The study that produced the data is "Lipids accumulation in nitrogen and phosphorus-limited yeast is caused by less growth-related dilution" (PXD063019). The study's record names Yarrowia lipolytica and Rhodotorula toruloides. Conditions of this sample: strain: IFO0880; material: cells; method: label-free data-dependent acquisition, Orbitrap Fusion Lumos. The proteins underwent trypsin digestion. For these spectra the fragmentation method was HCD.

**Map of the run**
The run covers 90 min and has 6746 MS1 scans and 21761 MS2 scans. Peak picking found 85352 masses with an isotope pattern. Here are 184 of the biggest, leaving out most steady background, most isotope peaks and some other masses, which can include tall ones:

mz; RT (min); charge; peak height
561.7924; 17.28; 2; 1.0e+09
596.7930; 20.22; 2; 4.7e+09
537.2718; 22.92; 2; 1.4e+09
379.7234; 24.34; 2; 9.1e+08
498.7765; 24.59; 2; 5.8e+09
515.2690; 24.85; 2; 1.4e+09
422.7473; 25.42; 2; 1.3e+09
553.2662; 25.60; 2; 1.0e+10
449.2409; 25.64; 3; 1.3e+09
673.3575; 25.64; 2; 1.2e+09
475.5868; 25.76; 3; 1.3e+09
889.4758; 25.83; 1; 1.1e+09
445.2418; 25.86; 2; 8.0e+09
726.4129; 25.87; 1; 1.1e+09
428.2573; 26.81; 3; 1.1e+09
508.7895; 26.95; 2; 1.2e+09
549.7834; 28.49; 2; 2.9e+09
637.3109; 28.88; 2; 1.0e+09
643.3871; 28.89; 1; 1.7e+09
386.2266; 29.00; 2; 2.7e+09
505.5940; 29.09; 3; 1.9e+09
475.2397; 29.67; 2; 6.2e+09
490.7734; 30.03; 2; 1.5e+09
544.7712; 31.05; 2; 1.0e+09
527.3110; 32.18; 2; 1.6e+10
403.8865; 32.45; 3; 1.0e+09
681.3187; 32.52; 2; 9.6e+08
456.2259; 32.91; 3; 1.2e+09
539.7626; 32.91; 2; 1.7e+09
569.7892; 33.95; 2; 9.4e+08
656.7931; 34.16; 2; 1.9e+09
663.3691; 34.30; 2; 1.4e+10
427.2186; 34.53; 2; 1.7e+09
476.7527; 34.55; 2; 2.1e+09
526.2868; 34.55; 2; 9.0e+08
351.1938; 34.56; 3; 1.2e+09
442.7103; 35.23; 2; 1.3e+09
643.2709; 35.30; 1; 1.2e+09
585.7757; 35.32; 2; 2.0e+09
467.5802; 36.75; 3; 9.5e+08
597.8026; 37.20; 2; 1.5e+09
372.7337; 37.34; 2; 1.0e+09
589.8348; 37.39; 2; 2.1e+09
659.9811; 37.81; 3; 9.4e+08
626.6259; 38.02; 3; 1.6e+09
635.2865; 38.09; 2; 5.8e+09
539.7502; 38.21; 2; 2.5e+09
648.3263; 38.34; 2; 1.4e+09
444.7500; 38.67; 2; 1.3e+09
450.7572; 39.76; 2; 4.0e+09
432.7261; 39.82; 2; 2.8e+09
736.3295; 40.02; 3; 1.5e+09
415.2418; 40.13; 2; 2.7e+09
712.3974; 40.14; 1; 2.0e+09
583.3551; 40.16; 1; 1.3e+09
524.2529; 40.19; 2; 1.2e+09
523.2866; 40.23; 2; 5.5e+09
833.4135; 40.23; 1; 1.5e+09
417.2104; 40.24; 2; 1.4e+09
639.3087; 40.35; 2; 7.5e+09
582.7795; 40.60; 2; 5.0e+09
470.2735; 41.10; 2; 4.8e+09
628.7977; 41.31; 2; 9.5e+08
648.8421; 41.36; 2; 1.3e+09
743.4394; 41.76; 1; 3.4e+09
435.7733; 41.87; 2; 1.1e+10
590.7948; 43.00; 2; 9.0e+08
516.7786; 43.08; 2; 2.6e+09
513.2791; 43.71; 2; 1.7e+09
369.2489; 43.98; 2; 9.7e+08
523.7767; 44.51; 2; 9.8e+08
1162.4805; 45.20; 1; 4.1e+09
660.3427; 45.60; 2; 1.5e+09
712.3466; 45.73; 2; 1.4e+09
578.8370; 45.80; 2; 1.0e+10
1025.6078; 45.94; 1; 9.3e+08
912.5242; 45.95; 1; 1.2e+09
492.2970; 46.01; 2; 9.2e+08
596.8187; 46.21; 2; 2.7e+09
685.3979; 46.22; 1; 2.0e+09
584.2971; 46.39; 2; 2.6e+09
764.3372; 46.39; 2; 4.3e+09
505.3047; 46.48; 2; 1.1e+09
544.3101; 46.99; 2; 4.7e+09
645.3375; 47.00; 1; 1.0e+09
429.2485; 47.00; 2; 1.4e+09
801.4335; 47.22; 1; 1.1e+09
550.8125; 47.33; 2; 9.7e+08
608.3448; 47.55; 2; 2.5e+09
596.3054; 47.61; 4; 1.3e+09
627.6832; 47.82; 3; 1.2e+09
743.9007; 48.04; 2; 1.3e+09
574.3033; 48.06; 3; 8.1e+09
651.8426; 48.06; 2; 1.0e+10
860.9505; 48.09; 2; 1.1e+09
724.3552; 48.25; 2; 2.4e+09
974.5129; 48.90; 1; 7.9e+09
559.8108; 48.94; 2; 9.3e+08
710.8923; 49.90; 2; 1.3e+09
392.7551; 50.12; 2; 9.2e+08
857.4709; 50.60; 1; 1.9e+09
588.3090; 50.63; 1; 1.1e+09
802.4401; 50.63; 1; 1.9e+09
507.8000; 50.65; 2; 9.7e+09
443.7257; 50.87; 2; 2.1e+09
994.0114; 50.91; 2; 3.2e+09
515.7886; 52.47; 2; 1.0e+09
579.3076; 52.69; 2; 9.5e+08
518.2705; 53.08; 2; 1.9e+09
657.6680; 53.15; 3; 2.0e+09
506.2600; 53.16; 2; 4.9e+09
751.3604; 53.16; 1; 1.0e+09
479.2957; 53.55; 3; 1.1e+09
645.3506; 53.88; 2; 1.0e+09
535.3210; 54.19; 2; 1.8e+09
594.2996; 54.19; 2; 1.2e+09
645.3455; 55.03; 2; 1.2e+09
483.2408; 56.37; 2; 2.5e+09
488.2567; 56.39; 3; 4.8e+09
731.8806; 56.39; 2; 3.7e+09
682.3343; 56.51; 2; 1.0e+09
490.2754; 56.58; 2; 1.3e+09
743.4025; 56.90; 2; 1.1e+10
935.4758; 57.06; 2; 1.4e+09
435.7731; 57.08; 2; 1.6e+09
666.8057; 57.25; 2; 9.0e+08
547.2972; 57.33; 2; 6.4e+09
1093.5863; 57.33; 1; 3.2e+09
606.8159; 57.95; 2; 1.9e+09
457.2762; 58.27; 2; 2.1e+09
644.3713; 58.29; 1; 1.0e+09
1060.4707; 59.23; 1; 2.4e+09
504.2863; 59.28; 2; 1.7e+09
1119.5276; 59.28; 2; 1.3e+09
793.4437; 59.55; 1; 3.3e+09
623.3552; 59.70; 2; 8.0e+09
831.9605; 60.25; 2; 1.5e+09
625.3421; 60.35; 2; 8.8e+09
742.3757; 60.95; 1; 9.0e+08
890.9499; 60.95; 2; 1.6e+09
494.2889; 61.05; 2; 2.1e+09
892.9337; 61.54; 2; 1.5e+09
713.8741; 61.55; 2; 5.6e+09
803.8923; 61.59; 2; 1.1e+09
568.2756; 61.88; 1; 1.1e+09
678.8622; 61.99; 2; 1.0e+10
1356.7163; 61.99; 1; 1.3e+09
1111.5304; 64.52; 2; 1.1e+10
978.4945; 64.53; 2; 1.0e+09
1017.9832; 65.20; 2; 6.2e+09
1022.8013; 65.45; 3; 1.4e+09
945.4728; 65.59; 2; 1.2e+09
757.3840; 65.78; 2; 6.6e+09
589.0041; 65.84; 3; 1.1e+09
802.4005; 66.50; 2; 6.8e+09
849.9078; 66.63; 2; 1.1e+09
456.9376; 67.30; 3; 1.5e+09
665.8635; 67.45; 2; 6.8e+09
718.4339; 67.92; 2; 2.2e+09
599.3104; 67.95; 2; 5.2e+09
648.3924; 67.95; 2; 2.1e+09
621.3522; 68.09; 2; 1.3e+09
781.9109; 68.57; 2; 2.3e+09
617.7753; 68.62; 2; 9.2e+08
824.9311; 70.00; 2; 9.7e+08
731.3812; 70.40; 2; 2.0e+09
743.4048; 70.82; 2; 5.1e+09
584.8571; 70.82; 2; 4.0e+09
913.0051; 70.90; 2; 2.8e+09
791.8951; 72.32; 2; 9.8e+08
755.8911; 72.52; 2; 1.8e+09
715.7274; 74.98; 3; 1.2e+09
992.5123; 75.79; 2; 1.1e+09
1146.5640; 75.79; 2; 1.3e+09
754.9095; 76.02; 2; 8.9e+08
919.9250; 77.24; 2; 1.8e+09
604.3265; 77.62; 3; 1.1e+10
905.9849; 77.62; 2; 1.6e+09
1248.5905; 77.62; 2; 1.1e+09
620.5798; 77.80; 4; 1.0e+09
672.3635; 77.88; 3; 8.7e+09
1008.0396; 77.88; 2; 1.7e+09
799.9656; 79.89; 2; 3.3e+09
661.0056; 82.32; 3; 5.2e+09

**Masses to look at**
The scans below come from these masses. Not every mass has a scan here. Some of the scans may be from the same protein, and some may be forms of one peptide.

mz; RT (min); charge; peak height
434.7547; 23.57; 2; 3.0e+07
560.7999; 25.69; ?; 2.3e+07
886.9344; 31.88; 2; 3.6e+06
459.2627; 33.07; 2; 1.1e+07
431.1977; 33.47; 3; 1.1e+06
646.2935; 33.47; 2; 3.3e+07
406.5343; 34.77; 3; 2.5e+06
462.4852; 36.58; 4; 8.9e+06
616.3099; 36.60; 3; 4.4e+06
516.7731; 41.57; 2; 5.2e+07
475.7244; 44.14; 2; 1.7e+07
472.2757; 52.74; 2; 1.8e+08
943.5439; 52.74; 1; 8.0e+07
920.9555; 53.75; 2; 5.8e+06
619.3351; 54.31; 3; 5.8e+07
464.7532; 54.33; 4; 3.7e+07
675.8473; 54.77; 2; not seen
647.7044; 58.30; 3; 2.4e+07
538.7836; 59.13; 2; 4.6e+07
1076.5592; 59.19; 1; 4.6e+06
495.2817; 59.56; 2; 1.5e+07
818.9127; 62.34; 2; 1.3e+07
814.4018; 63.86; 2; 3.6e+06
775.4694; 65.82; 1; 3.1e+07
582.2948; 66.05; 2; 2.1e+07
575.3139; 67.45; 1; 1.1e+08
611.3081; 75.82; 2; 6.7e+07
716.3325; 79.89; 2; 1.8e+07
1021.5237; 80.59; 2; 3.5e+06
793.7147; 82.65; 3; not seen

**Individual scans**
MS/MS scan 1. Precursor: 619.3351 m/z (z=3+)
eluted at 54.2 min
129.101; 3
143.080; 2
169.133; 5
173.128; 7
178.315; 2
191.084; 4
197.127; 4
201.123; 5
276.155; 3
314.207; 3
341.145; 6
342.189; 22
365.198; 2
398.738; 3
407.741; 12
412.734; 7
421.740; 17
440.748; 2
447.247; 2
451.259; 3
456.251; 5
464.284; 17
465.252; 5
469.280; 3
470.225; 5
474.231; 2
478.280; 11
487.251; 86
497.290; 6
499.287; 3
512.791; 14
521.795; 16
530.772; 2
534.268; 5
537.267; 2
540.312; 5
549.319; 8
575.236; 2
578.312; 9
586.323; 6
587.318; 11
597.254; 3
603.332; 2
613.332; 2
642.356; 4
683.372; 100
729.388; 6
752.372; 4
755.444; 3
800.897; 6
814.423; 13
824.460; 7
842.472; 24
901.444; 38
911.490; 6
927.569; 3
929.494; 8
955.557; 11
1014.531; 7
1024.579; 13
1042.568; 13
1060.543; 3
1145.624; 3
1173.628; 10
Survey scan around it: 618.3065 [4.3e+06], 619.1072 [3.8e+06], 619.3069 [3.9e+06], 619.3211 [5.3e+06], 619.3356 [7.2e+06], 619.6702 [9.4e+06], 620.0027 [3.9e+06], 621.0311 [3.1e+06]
Top hit: KREVESLLSMPVPNEK [very strong, 99%]
Annotation: y2 276.155, y4 487.251, y5 586.323, y6 683.372, y6++ 342.189, y8 901.444, y9 1014.531, b5 642.356, b6 729.388, b6++ 365.198, b7 842.472, b7++ 421.740, b8 955.557, b8++ 478.280, b9++ 521.795, b10 1173.628, b10++ 587.318, y1-H2O 129.101, y4-NH3 470.225, b7-H2O 824.460, b7-H2O++ 412.734, b8-H2O++ 469.280, b9-H2O 1024.579, b9-H2O++ 512.791, b10-H2O++ 578.312, precursor-H2O+++ 613.332, int PV-CO 169.133, int SL-CO 173.128, int PV 197.127, int SL 201.123, int SLL 314.207, int PNE 341.145, int PVPNE 537.267

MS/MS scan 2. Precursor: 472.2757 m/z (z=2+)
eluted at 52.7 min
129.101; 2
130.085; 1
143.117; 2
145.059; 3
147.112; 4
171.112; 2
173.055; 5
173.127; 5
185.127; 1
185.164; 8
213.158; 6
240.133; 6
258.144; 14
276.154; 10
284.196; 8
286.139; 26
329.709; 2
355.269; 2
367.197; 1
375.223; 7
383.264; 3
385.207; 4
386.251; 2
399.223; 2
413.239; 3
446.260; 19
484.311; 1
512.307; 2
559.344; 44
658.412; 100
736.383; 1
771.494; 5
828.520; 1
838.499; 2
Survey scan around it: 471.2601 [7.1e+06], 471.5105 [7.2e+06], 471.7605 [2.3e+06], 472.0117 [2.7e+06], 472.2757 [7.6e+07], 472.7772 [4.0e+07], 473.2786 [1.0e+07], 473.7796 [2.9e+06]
Top hit: DGIVLAVEK [very strong, 99%]
Annotation: y1 147.112, y2 276.154, y3 375.223, y4 446.260, y5 559.344, y6 658.412, y6++ 329.709, y7 771.494, y7++ 386.251, y8 828.520, b2 173.055, b3 286.139, b4 385.207, y1-H2O 129.101, y1-NH3 130.085, b4-H2O 367.197, a2 145.059, a3 258.144, int GI-CO 143.117, int GI 171.112, int LA 185.127, int IV-CO 185.164, int IV 213.158, int VLA 284.196, int GIVL 383.264, int LAVE 413.239

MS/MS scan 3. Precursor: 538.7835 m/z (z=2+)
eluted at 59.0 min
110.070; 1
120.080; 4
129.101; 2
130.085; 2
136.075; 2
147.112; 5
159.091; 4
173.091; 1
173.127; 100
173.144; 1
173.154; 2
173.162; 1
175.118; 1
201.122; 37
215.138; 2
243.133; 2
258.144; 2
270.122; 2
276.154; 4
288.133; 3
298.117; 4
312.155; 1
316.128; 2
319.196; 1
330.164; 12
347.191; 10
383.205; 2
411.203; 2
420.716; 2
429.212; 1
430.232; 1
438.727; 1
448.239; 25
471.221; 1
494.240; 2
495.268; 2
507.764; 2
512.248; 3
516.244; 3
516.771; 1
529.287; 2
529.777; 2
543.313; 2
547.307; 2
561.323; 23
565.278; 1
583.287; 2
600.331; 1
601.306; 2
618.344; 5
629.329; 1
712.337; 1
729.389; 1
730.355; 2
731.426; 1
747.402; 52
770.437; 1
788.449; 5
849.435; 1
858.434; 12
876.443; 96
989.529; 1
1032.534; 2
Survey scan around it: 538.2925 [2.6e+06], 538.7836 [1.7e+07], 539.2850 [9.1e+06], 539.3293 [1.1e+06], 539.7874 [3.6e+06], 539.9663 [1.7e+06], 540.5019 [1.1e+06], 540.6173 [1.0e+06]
Top hit: SLEWLTAEK [very strong, 99%]
Annotation: y1 147.112, y2 276.154, y3 347.191, y4 448.239, y5 561.323, y6 747.402, y7 876.443, y7++ 438.727, y8 989.529, y8++ 495.268, b2 201.122, b3 330.164, b4 516.244, b5 629.329, y1-H2O 129.101, y1-NH3 130.085, y2-H2O 258.144, y4-H2O 430.232, y5-H2O 543.313, y6-H2O 729.389, y7-H2O 858.434, b3-H2O 312.155, a2 173.127, precursor-H2O++ 529.777, int TA 173.091, int LT 215.138, int LE 243.133, int EW-CO 288.133, int EW-H2O 298.117, int EW 316.128, int LEW-H2O 411.203, int LEW 429.212, imm W 159.091

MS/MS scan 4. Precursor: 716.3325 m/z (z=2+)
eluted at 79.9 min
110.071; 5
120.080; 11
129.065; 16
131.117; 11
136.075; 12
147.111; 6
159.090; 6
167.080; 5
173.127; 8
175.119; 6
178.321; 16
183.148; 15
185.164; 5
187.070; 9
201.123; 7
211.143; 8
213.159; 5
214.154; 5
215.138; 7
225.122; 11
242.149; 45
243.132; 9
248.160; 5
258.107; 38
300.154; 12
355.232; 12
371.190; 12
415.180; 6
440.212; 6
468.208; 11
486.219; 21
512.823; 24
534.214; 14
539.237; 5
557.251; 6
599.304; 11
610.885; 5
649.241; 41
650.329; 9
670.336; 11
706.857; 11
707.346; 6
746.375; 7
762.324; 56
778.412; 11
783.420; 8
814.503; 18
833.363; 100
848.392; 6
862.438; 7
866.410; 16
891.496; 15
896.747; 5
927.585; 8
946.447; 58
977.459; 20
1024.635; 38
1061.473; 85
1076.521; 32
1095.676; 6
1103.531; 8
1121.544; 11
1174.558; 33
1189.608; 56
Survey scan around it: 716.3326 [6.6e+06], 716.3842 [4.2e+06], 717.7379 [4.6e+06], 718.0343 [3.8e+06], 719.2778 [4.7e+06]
Top hit: AGELDLAIDMC(nem)R [very strong, 99%]
Annotation: y1 175.119, y3 534.214, y4 649.241, y5 762.324, y6 833.363, y7 946.447, y8 1061.473, y9 1174.558, b2 129.065, b3 258.107, b4 371.190, b5 486.219, b6 599.304, b7 670.336, b8 783.420, b5-H2O 468.208, int GE 187.070, int EL-CO 215.138, int EL-H2O 225.122, int EL 243.132, int GEL 300.154, int GELD 415.180

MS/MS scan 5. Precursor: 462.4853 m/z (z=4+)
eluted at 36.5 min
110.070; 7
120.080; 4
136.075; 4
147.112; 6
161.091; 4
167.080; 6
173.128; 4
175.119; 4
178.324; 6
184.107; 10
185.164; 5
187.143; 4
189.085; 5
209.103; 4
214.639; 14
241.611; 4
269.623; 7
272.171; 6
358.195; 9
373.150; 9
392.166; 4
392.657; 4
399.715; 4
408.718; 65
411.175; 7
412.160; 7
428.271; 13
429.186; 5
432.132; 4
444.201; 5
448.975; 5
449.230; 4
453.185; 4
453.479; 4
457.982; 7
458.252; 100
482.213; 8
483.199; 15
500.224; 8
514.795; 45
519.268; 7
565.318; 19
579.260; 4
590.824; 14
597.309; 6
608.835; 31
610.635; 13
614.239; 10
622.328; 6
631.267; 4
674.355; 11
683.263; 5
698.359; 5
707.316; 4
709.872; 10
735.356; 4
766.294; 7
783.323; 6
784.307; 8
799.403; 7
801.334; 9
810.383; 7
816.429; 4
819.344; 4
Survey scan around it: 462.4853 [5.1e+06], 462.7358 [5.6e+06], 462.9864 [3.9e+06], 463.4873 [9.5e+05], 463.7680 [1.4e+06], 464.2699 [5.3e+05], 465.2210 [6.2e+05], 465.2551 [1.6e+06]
Top hit: QYHAMSTLVTTADRPR [very strong, 99%]
Annotation: y1 175.119, y2 272.171, y3 428.271, y3++ 214.639, y6++ 358.195, y7 816.429, y7++ 408.718, y8++ 458.252, y9++ 514.795, y10++ 565.318, y11++ 608.835, y12++ 674.355, y13++ 709.872, y14+++ 519.268, b3 429.186, b4 500.224, b5 631.267, b7 819.344, y5-NH3 597.309, y6-NH3 698.359, y7-NH3 799.403, y7-H2O++ 399.715, b3-H2O 411.175, b3-NH3 412.160, b4-H2O 482.213, b4-NH3 483.199, b4-H2O++ 241.611, b5-NH3 614.239, b7-H2O 801.334, precursor-H2O++++ 457.982, int ST-CO 161.091, int ST 189.085, int HA 209.103, imm H 110.070, imm Y 136.075

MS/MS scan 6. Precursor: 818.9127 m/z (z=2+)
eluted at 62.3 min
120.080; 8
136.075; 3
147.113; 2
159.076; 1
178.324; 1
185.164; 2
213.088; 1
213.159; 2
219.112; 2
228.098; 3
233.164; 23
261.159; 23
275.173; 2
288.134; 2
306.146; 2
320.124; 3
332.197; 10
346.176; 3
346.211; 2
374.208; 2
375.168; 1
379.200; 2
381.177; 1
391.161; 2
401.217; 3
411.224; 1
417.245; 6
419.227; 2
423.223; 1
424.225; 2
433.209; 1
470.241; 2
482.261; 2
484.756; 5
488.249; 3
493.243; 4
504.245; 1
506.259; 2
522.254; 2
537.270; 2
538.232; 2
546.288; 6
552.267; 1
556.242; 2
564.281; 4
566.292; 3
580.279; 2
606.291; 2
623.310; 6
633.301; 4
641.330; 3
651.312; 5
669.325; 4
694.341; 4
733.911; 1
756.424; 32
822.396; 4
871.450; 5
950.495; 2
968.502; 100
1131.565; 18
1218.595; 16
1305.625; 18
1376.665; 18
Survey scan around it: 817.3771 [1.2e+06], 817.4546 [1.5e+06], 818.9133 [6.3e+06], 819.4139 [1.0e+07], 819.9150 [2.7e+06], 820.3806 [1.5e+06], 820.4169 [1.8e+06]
Top hit: LFASSYPDPIEAAQK [very strong, 99%]
Annotation: y1 147.113, y2 275.173, y3 346.211, y4 417.245, y5 546.288, y7 756.424, y8 871.450, y9 968.502, y9++ 484.756, y10 1131.565, y10++ 566.292, y11 1218.595, y12 1305.625, y13 1376.665, b2 261.159, b3 332.197, b4 419.227, b5 506.259, b6 669.325, y9-H2O 950.495, b4-H2O 401.217, b5-H2O 488.249, b6-H2O 651.312, a2 233.164, a6 641.330, int AS 159.076, int PD 213.088, int FA 219.112, int FAS-H2O 288.134, int FAS 306.146, int PIEA 411.224, int PDPI 423.223, int PIEAA 482.261, int PDPIE 552.267, imm F 120.080, imm Y 136.075

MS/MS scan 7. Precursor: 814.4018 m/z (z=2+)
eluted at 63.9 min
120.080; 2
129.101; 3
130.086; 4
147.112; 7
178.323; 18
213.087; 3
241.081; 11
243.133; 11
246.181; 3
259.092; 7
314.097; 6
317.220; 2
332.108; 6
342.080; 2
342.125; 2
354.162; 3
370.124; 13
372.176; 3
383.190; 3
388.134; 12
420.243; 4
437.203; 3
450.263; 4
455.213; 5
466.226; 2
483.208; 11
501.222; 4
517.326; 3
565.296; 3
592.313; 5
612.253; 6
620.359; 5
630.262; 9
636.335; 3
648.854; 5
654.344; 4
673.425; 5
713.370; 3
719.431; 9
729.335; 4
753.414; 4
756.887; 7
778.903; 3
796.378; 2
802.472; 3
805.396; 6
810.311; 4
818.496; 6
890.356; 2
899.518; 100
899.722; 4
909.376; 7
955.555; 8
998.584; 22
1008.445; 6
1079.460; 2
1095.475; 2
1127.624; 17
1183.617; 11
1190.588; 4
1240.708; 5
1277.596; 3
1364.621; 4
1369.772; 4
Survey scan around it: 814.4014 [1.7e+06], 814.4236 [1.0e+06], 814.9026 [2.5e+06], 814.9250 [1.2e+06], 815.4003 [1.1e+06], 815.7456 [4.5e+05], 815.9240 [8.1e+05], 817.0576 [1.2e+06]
Top hit: DSEIC(nem)HVVSISSVK [very strong, 99%]
Annotation: y1 147.112, y2 246.181, y4 420.243, y6 620.359, y7 719.431, y8 818.496, y9 955.555, y10 1183.617, y10++ 592.313, y11++ 648.854, y12++ 713.370, y13++ 756.887, b3 332.108, b6 810.311, b7 909.376, b8 1008.445, b9 1095.475, y1-H2O 129.101, y1-NH3 130.086, b3-H2O 314.097, b12-H2O 1364.621, precursor-H2O++ 805.396
Likely also present: EEELEVPEGVTVAVK (2+, m/z 814.42): b2 259.092, y3 317.220, b3 388.134, b4 501.222, b5 630.262, y7 673.425, y9 899.518, y10 998.584, y11 1127.624, y12 1240.708

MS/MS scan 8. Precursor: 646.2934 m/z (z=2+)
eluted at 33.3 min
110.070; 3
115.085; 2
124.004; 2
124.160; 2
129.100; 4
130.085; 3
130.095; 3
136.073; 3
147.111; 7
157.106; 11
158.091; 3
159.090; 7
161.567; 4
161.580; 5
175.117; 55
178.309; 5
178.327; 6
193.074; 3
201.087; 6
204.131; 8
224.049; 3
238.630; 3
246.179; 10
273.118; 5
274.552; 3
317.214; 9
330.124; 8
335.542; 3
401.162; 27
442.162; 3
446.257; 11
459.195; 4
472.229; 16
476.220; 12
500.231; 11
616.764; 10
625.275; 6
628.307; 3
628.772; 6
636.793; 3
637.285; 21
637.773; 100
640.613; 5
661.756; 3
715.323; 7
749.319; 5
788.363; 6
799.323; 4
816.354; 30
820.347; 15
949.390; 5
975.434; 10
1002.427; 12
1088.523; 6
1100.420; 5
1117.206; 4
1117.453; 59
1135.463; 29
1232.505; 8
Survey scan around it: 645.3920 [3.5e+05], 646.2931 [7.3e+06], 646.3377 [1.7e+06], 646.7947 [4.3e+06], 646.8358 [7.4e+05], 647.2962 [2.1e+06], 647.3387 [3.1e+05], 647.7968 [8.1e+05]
Top hit: RWEASGEWDR [very strong, 99%]
Annotation: y1 175.117, y3 476.220, y6 749.319, y7 820.347, y8 949.390, y9 1135.463, b3 472.229, b7 816.354, b8 1002.427, b9 1117.453, y1-H2O 157.106, y1-NH3 158.091, y2-NH3 273.118, y3-NH3 459.195, b7-NH3 799.323, b9-NH3 1100.420, a7 788.363, precursor-H2O++ 637.285, precursor-NH3++ 637.773, imm W 159.090

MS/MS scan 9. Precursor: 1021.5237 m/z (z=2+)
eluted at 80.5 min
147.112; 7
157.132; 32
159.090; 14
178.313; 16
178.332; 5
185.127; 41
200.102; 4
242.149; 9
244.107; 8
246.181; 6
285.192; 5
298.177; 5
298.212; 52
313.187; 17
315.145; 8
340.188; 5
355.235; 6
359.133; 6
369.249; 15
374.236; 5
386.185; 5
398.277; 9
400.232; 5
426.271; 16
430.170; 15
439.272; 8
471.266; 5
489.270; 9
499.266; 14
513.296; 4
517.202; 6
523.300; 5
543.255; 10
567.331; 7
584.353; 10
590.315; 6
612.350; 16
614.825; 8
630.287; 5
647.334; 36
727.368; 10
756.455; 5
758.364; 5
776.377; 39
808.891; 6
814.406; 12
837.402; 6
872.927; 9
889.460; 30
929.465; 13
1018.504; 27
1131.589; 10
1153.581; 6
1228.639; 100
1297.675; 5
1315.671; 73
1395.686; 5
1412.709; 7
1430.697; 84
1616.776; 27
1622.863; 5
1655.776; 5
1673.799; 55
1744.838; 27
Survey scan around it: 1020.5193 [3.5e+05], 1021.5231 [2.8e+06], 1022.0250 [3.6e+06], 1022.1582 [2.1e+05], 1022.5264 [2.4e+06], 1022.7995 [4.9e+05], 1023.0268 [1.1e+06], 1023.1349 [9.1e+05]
Top hit: AILAGWDSPIEIEGTDQVK [very strong, 99%]
Annotation: y1 147.112, y2 246.181, y3 374.236, y4 489.270, y5 590.315, y6 647.334, y7 776.377, y8 889.460, y9 1018.504, y10 1131.589, y11 1228.639, y11++ 614.825, y12 1315.671, y13 1430.697, y14 1616.776, y14++ 808.891, y15 1673.799, y15++ 837.402, y16 1744.838, y16++ 872.927, y17++ 929.465, b2 185.127, b3 298.212, b4 369.249, b5 426.271, b6 612.350, b7 727.368, b8 814.406, b11 1153.581, y7-H2O 758.364, y15-H2O 1655.776, a2 157.132, a5 398.277, a6 584.353, int LAG 242.149, int GW 244.107, int SPI 298.177, int AGW 315.145, int PIE 340.188, int ILAG 355.235, int GWD 359.133, int AGWD 430.170, imm W 159.090

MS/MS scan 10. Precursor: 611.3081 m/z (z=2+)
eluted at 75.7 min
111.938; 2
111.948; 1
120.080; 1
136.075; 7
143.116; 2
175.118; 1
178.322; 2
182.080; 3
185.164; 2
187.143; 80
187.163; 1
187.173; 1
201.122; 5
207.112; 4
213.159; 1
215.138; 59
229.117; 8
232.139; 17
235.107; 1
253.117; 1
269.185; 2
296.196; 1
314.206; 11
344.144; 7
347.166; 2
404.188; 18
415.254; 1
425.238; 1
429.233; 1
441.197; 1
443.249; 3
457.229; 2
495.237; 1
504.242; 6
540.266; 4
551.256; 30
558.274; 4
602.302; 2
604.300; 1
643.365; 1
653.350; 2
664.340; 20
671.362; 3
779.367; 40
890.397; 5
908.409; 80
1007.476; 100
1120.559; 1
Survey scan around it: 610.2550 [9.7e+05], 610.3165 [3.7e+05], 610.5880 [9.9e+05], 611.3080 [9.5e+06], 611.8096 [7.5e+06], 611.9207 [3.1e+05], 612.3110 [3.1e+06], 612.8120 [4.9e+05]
Top hit: TLVEDLFGDGR [very strong, 99%]
Annotation: y1 175.118, y2 232.139, y3 347.166, y4 404.188, y5 551.256, y6 664.340, y7 779.367, y8 908.409, y9 1007.476, y9++ 504.242, y10 1120.559, b2 215.138, b3 314.206, b4 443.249, b5 558.274, b6 671.362, y8-H2O 890.397, y9-H2O++ 495.237, b3-H2O 296.196, b4-H2O 425.238, b5-H2O 540.266, b6-H2O 653.350, a2 187.143, a4 415.254, a6 643.365, precursor-H2O++ 602.302, int LV-CO 185.164, int VE-CO 201.122, int LV 213.159, int VE 229.117, int VED 344.144, int LVED 457.229, imm F 120.080

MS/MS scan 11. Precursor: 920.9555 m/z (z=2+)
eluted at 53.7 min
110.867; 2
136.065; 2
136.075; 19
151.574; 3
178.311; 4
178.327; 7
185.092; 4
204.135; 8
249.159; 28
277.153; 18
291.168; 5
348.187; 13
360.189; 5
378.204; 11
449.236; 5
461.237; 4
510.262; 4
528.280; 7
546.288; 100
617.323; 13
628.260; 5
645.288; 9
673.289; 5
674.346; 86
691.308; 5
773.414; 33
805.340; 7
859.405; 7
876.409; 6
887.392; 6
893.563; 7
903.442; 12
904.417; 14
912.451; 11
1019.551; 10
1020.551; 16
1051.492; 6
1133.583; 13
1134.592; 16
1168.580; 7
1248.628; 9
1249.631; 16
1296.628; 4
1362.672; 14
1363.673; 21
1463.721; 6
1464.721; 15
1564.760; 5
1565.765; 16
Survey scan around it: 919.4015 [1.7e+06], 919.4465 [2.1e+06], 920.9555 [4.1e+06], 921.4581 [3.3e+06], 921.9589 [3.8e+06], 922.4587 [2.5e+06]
Top hit: LYTTNDNVFVGAPTGSGK [very strong, 99%]
Annotation: y2 204.135, y3 291.168, y4 348.187, y5 449.236, y6 546.288, y7 617.323, y8 674.346, y9 773.414, y11 1019.551, y12 1133.583, y13 1248.628, y14 1362.672, y15 1463.721, y16 1564.760, b2 277.153, b3 378.204, y6-H2O 528.280, b3-H2O 360.189, b4-H2O 461.237, b7-NH3 805.340, b8-NH3 904.417, a2 249.159, precursor-NH3++ 912.451, imm Y 136.075, y12 13C 1134.592, y14 13C 1363.673

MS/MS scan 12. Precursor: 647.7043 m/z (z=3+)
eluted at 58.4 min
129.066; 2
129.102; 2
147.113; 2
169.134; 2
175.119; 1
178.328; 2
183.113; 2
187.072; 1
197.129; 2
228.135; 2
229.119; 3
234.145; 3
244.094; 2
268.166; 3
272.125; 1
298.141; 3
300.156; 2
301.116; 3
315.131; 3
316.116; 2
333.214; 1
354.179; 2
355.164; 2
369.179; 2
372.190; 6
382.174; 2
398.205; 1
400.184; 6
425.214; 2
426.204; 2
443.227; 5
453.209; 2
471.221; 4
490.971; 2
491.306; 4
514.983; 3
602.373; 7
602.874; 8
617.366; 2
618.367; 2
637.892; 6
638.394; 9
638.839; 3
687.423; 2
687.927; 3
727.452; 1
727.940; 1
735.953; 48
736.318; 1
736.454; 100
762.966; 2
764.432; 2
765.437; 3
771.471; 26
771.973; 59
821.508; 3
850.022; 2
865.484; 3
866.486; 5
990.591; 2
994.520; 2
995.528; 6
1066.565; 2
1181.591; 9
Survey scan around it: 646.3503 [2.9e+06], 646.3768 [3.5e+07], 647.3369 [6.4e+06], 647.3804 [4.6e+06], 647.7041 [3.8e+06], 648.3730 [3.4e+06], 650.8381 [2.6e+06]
Top hit: GADGVAPVAPVPVAARPLGAR [strong, 90%]
Annotation: y1 175.119, y12++ 602.373, y13++ 637.892, y14++ 687.423, y15++ 735.953, y16++ 771.471, b2 129.066, b3 244.094, b4 301.116, b5 400.184, b6 471.221, y10-NH3 990.591, b5-H2O 382.174, b6-H2O 453.209, a5 372.190, a6 443.227, int GVA 228.135, int VAP 268.166, int DGV 272.125, y12++ 13C 602.874, y13++ 13C 638.394, y14++ 13C 687.927

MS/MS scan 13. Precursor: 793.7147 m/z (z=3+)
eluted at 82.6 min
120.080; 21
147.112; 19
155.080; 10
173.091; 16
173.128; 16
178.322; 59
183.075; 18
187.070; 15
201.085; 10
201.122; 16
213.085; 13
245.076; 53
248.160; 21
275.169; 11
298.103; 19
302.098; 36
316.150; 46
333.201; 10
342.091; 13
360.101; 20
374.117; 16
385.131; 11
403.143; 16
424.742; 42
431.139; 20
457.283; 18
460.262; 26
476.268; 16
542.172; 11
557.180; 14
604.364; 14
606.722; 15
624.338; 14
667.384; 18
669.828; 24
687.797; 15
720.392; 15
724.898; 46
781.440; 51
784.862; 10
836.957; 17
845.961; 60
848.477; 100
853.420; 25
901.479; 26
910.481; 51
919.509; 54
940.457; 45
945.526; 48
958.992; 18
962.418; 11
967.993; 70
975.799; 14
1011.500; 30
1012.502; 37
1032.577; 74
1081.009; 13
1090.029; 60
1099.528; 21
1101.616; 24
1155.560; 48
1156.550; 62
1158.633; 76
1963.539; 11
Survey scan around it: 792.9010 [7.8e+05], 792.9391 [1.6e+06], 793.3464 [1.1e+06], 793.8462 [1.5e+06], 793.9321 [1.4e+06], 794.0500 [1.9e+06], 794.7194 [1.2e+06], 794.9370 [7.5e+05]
Top hit: EADEDEEIDTTVIAPFFPGRK [very strong, 99%]
Annotation: y1 147.112, y4 457.283, y7 848.477, y7++ 424.742, y8 919.509, y8++ 460.262, y12++ 667.384, y13++ 724.898, y14++ 781.440, y15++ 845.961, y16++ 910.481, y17++ 967.993, y19++ 1090.029, b2 201.085, y15-H2O++ 836.957, y16-H2O++ 901.479, y17-H2O++ 958.992, b2-H2O 183.075, b3-H2O 298.103, b5-H2O 542.172, a2 173.091, int PG 155.080, int TV-CO 173.128, int AD 187.070, int TV 201.122, int DE 245.076, int DED-H2O 342.091, int DED 360.101, int EDE 374.117, int ADED 431.139, imm F 120.080

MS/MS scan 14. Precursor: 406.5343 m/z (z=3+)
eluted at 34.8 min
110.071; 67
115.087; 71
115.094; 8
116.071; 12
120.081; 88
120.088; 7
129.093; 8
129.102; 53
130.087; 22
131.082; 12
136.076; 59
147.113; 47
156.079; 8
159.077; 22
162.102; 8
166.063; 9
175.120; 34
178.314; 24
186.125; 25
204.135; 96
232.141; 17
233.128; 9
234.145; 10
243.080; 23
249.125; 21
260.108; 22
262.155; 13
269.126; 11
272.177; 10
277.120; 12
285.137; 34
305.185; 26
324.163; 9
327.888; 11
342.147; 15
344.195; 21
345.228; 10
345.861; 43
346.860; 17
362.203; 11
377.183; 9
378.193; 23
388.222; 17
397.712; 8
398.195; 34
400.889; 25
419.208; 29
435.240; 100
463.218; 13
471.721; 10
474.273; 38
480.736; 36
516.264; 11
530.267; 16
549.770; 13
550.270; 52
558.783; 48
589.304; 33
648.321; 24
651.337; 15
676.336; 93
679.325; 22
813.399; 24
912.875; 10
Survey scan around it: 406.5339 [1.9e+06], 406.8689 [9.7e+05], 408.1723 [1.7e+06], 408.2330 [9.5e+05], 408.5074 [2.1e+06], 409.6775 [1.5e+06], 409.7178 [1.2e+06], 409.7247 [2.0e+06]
Top hit: TGVFHSN(deam)ELGR [very strong, 99%]
Annotation: y1 175.120, y2 232.141, y3 345.228, y4 474.273, y5 589.304, y6 676.336, y7 813.399, y8++ 480.736, y9++ 530.267, y10++ 558.783, b2 159.077, y7-H2O++ 398.195, y8-H2O++ 471.721, y10-H2O++ 549.770, y10-NH3++ 550.270, a2 131.082, imm H 110.071, imm F 120.081

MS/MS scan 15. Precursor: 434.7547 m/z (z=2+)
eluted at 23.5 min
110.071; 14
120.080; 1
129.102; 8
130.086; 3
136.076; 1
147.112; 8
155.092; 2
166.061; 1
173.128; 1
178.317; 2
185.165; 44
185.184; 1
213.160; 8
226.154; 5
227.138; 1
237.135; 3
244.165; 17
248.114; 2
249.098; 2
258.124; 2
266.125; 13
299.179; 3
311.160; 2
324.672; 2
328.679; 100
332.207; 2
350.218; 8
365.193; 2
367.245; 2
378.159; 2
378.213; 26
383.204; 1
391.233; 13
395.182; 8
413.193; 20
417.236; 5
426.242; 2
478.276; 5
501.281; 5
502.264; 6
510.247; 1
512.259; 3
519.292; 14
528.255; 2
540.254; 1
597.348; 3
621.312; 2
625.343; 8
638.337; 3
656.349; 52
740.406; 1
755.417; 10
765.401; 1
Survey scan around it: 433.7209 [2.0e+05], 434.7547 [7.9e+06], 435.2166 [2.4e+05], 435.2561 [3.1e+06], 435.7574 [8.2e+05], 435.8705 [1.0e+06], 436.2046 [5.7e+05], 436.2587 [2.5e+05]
Top hit: LVHQFPK [very strong, 99%]
Annotation: y1 147.112, y2 244.165, y3 391.233, y4 519.292, y5 656.349, y5++ 328.679, y6 755.417, y6++ 378.213, b2 213.160, b3 350.218, b4 478.276, b5 625.343, y1-H2O 129.102, y1-NH3 130.086, y2-H2O 226.154, y2-NH3 227.138, y4-H2O 501.281, y4-NH3 502.264, b3-H2O 332.207, a2 185.165, a5 597.348, precursor-NH3++ 426.242, int VH 237.135, int HQ 266.125, int VHQ 365.193, int HQF 413.193, int HQFP 510.247, int VHQF 512.259, imm H 110.071, imm F 120.080

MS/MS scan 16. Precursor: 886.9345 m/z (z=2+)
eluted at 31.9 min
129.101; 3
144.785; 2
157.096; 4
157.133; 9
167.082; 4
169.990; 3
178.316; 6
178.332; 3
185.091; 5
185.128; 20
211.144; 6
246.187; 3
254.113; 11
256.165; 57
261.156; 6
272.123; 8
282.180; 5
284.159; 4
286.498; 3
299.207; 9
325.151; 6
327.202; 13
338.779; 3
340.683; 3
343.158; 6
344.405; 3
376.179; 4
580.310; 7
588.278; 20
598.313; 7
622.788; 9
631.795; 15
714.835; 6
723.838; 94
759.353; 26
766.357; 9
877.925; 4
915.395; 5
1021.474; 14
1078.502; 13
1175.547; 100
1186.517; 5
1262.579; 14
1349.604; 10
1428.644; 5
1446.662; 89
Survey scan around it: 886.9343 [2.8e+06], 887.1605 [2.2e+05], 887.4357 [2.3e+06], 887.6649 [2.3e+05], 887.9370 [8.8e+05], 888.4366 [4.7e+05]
Top hit: ALAAPSSPGPSASTTTDNK [very strong, 99%]
Annotation: y2 261.156, y3 376.179, y7 766.357, y10 1021.474, y11 1078.502, y12 1175.547, y12++ 588.278, y13 1262.579, y13++ 631.795, y14 1349.604, y15 1446.662, y15++ 723.838, y16++ 759.353, b2 185.128, b3 256.165, b4 327.202, b7 598.313, y1-H2O 129.101, y13-H2O++ 622.788, y15-H2O 1428.644, y15-H2O++ 714.835, b7-H2O 580.310, a2 157.133, a4 299.207, precursor-H2O++ 877.925, int PS-CO 157.096, int PS-H2O 167.082, int PS 185.091, int PSS-H2O 254.113, int PSS 272.123, int APSS 343.158

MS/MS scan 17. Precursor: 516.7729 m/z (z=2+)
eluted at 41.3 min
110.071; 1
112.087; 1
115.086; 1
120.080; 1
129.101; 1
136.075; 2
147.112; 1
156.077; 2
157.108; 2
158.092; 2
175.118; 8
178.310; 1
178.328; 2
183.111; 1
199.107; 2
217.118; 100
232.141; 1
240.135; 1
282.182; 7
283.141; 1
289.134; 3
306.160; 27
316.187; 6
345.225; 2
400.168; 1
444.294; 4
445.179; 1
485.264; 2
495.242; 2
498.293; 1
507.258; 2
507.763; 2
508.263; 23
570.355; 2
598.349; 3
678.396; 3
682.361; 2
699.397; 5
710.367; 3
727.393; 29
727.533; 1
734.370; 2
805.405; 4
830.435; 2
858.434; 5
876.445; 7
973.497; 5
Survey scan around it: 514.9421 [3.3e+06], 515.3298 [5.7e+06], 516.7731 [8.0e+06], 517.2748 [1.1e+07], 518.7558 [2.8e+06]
Top hit: RAAWLEMR [very strong, 99%]
Annotation: y1 175.118, y2 306.160, y5 734.370, y6 805.405, y7 876.445, b4 485.264, b5 598.349, b6 727.393, b7 858.434, y1-H2O 157.108, y1-NH3 158.092, y2-NH3 289.134, b6-NH3 710.367, a5 570.355, a6 699.397, a7 830.435, precursor-NH3++ 508.263, imm R-NH3 112.087

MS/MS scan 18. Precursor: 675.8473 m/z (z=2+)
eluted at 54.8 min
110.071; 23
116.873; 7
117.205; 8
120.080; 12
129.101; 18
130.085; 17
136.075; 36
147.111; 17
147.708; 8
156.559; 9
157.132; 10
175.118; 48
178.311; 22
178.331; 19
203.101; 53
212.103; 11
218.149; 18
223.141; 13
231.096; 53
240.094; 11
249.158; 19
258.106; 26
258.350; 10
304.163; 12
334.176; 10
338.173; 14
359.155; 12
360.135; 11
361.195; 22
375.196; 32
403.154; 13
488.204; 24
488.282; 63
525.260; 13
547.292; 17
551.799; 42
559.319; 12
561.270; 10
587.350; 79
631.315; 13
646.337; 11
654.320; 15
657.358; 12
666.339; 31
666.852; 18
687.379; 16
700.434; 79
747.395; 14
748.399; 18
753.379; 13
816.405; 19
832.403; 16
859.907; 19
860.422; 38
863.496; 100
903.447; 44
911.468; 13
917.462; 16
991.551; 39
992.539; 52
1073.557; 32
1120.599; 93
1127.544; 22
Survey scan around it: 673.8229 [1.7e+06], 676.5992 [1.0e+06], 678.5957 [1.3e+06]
Top hit: TEQQ(deam)YLVLAER [strong, 85%]; TEQ(deam)QYLVLAER [very weak, 10%]
Annotation under the best match: y1 175.118, y2 304.163, y3 375.196, y4 488.282, y5 587.350, y6 700.434, y7 863.496, y8 992.539, y9 1120.599, b2 231.096, b3 359.155, y9-H2O++ 551.799, a2 203.101, int EQ 258.106, imm Y 136.075

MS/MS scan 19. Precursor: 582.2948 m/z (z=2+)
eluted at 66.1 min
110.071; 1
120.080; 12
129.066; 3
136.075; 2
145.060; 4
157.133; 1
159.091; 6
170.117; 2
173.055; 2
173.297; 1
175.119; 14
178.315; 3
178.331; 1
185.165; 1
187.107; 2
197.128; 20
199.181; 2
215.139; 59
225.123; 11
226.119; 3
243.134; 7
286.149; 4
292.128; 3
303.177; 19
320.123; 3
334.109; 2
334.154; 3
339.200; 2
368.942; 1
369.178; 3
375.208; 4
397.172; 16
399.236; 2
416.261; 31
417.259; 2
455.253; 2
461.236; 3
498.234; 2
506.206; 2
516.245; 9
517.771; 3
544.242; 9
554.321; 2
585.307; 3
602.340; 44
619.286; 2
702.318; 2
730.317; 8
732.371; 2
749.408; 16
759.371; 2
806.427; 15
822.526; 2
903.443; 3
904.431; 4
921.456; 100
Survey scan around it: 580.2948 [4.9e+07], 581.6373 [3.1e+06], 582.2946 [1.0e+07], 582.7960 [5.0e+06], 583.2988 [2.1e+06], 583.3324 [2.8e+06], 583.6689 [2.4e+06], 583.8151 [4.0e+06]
Top hit: EIDGFWLQR [very strong, 99%]
Annotation: y1 175.119, y2 303.177, y3 416.261, y4 602.340, y5 749.408, y5++ 375.208, y6 806.427, y7 921.456, y7++ 461.236, y8++ 517.771, b2 243.134, y2-NH3 286.149, y3-NH3 399.236, y7-H2O 903.443, y7-NH3 904.431, b2-H2O 225.123, b4-H2O 397.172, b5-H2O 544.242, b6-H2O 730.317, a2 215.139, int DG-CO 145.060, int DG 173.055, int DGF 320.123, int FW 334.154, int DGFW 506.206, imm F 120.080, imm W 159.091

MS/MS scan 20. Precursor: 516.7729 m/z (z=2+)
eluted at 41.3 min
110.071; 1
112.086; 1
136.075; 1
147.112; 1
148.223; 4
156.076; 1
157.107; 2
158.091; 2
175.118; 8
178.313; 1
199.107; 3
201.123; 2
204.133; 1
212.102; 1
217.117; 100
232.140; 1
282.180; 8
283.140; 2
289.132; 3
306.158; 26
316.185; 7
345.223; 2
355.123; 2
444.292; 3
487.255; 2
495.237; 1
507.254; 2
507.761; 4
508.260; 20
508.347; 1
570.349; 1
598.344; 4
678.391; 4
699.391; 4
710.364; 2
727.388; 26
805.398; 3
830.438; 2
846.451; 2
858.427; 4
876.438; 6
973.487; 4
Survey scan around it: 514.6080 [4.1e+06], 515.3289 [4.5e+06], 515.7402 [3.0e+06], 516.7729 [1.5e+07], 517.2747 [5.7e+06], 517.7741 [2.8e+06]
Same precursor as scan 17 and at about the same time. Shared peaks include that scan's b5, b6, b7, y1, y2, y6 and y7.
Top hit: RAAWLEMR [very strong, 98%]
Annotation: y1 175.118, y2 306.158, y6 805.398, y7 876.438, b5 598.344, b6 727.388, b7 858.427, y1-H2O 157.107, y1-NH3 158.091, y2-NH3 289.132, b6-NH3 710.364, a5 570.349, a6 699.391, a7 830.438, precursor-NH3++ 508.260, imm R-NH3 112.086

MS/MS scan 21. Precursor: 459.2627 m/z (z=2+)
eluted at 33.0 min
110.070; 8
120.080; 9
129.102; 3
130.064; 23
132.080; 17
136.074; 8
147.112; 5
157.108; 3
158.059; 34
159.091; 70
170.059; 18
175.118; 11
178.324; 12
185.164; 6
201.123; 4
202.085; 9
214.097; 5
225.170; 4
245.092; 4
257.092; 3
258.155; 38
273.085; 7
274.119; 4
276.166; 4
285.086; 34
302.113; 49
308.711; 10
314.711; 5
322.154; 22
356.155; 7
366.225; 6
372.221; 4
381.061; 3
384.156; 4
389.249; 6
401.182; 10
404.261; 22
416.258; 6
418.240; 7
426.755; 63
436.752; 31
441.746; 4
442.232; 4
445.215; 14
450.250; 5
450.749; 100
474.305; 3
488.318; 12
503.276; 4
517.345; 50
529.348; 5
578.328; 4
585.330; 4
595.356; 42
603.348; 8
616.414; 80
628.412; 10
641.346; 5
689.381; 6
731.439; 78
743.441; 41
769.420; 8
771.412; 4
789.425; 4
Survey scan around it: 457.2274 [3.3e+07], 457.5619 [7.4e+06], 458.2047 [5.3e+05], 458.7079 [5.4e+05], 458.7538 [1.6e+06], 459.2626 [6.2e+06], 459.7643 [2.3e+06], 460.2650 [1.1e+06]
Top hit: WDVITRK [moderate, 65%]
Annotation: y1 147.112, y3 404.261, y4 517.345, y5 616.414, y5++ 308.711, y6 731.439, y6++ 366.225, b2 302.113, b3 401.182, b6 771.412, y1-H2O 129.102, a2 274.119, precursor-NH3++ 450.749, int TR 258.155, imm W 159.091

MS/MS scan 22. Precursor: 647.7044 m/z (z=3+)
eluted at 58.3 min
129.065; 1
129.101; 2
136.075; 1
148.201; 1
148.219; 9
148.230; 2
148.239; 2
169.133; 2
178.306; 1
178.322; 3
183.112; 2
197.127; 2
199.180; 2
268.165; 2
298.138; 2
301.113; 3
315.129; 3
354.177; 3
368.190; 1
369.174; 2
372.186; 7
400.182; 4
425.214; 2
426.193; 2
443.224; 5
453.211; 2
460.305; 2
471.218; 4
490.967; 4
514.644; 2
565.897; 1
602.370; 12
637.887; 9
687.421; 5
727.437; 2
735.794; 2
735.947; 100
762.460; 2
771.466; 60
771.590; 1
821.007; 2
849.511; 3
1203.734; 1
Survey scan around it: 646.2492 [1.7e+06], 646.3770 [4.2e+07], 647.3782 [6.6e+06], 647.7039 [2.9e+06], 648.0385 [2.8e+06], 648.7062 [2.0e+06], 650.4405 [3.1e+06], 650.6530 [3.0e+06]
The same precursor as scan 12 and at about the same time. The peaks in common include scan 12's b4, b5, b6, y12++, y13++, y14++, y15++ and y16++.
Top hit: GADGVAPVAPVPVAARPLGAR [strong, 90%]
Annotation: y12 1203.734, y12++ 602.370, y13++ 637.887, y14++ 687.421, y15++ 735.947, y16++ 771.466, y17++ 821.007, y18++ 849.511, b2 129.065, b4 301.113, b5 400.182, b6 471.218, y15-NH3++ 727.437, b6-H2O 453.211, a5 372.186, a6 443.224, int PV-CO 169.133, int PV 197.127, int VAP 268.165

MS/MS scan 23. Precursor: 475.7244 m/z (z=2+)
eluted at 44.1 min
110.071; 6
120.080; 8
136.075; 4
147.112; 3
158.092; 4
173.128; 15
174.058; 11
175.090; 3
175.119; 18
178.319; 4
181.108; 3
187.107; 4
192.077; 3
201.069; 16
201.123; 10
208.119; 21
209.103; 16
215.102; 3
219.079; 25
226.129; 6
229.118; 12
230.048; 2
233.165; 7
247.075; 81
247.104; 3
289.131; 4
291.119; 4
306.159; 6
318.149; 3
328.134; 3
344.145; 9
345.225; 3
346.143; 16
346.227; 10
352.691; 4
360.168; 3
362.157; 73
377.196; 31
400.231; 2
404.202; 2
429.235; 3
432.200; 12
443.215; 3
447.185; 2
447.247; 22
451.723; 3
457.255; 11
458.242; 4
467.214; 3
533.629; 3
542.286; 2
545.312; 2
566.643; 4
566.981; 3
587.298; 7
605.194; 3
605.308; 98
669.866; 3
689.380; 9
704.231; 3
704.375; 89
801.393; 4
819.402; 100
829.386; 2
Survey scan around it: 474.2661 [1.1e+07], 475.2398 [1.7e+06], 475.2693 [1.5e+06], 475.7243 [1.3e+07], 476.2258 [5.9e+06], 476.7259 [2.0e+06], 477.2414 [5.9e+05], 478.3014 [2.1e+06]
Top hit: MDVEVAMR [very strong, 99%]
Annotation: y1 175.119, y2 306.159, y3 377.196, y5 605.308, y6 704.375, y6++ 352.691, y7 819.402, b2 247.075, b3 346.143, y1-NH3 158.092, y2-NH3 289.131, y3-NH3 360.168, y5-H2O 587.298, y7-H2O 801.393, b3-H2O 328.134, a2 219.079, a3 318.149, precursor-NH3++ 467.214, int DV-CO 187.107, int VE-CO 201.123, int DV 215.102, int VE 229.118, int DVE 344.145, int DVEV 443.215

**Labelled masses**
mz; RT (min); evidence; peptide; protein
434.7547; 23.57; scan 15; LVHQFPK; RNA helicase (A0A2S9ZW09)
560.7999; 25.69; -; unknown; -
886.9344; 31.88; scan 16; ALAAPSSPGPSASTTTDNK; Uncharacterized protein (A0A2T0AHA1)
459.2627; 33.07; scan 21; WDVITRK (uncertain); RNA helicase (A0A2S9ZW09), if the peptide is right
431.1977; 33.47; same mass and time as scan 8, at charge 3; RWEASGEWDR; Dipeptidyl-peptidase V (A0A2T0AI30)
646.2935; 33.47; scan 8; RWEASGEWDR; Dipeptidyl-peptidase V (A0A2T0AI30)
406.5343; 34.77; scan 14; TGVFHSN(deam)ELGR; RNA helicase (A0A2S9ZW09)
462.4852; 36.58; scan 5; QYHAMSTLVTTADRPR; RNA helicase (A0A2S9ZW09)
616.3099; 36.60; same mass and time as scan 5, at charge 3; QYHAMSTLVTTADRPR; RNA helicase (A0A2S9ZW09)
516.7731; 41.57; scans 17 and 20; RAAWLEMR; Dipeptidyl-peptidase V (A0A2T0AI30)
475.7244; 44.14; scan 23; MDVEVAMR; RNA helicase (A0A2S9ZW09)
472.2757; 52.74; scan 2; DGIVLAVEK; Proteasome subunit alpha type (A0A061AR97)
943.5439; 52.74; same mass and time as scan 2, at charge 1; DGIVLAVEK; Proteasome subunit alpha type (A0A061AR97)
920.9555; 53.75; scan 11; LYTTNDNVFVGAPTGSGK; RNA helicase (A0A2S9ZW09)
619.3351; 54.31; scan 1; KREVESLLSMPVPNEK; RNA helicase (A0A2S9ZW09)
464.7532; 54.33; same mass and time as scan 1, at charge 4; KREVESLLSMPVPNEK; RNA helicase (A0A2S9ZW09)
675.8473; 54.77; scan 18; TEQQ(deam)YLVLAER (site uncertain); RNA helicase (A0A2S9ZW09)
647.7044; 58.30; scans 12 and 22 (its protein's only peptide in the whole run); GADGVAPVAPVPVAARPLGAR; BY PROTMAP: gi|647395273|emb|CDR36563.1| RHTO0S02e03840g1_1 [Rhodosporidium toruloides] (A0A0K3CI80) (rests on one peptide)
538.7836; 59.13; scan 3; SLEWLTAEK; BY PROTMAP: gi|342319308|gb|EGU11257.1| Nuclear pore complex protein [Rhodotorula glutinis ATCC 204091] (A0A0K3C7R5)
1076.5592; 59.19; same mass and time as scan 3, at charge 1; SLEWLTAEK; BY PROTMAP: gi|342319308|gb|EGU11257.1| Nuclear pore complex protein [Rhodotorula glutinis ATCC 204091] (A0A0K3C7R5)
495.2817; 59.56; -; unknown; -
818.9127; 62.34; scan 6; LFASSYPDPIEAAQK; RNA helicase (A0A2S9ZW09)
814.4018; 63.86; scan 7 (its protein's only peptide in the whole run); DSEIC(nem)HVVSISSVK; BRCA1-associated protein (A0A2T0AJR7) (rests on one peptide)
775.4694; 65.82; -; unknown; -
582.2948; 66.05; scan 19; EIDGFWLQR; RNA helicase (A0A2S9ZW09)
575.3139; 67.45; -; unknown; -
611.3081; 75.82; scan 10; TLVEDLFGDGR; RNA helicase (A0A2S9ZW09)
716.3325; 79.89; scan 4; AGELDLAIDMC(nem)R; BY PROTMAP: gi|342319308|gb|EGU11257.1| Nuclear pore complex protein [Rhodotorula glutinis ATCC 204091] (A0A0K3C7R5)
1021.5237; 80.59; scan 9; AILAGWDSPIEIEGTDQVK; Proteasome subunit alpha type (A0A061AR97)
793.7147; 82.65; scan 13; EADEDEEIDTTVIAPFFPGRK; RNA helicase (A0A2S9ZW09)

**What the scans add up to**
- Scans 1, 5, 6, 10, 11, 13, 14, 15, 18, 19 and 23: 11 peptides of RNA helicase (AAT19DRAFT_11595, A0A2S9ZW09). These scans cover residues 12-27, 164-179, 308-331, 389-396, 838-848, 1019-1029, 1220-1226, 1381-1398 and 2091-2122 of its 2195 residues. Scan 21 may belong here too.
- Scans 2 and 9: 2 peptides of Proteasome subunit alpha type (RHTO0S_04e07844g, A0A061AR97). These scans cover residues 44-52 and 136-154 of its 267 residues.
- Scans 3 and 4: 2 peptides of BY PROTMAP: gi|342319308|gb|EGU11257.1| Nuclear pore complex protein [Rhodotorula glutinis ATCC 204091] (FGENESH: predicted gene_1.734, A0A0K3C7R5). These scans cover residues 195-206 and 555-563 of its 2763 residues.
- Scans 8, 17 and 20: 2 peptides of Dipeptidyl-peptidase V (AAT19DRAFT_8736, A0A2T0AI30). These scans cover residues 387-394 and 415-424 of its 817 residues.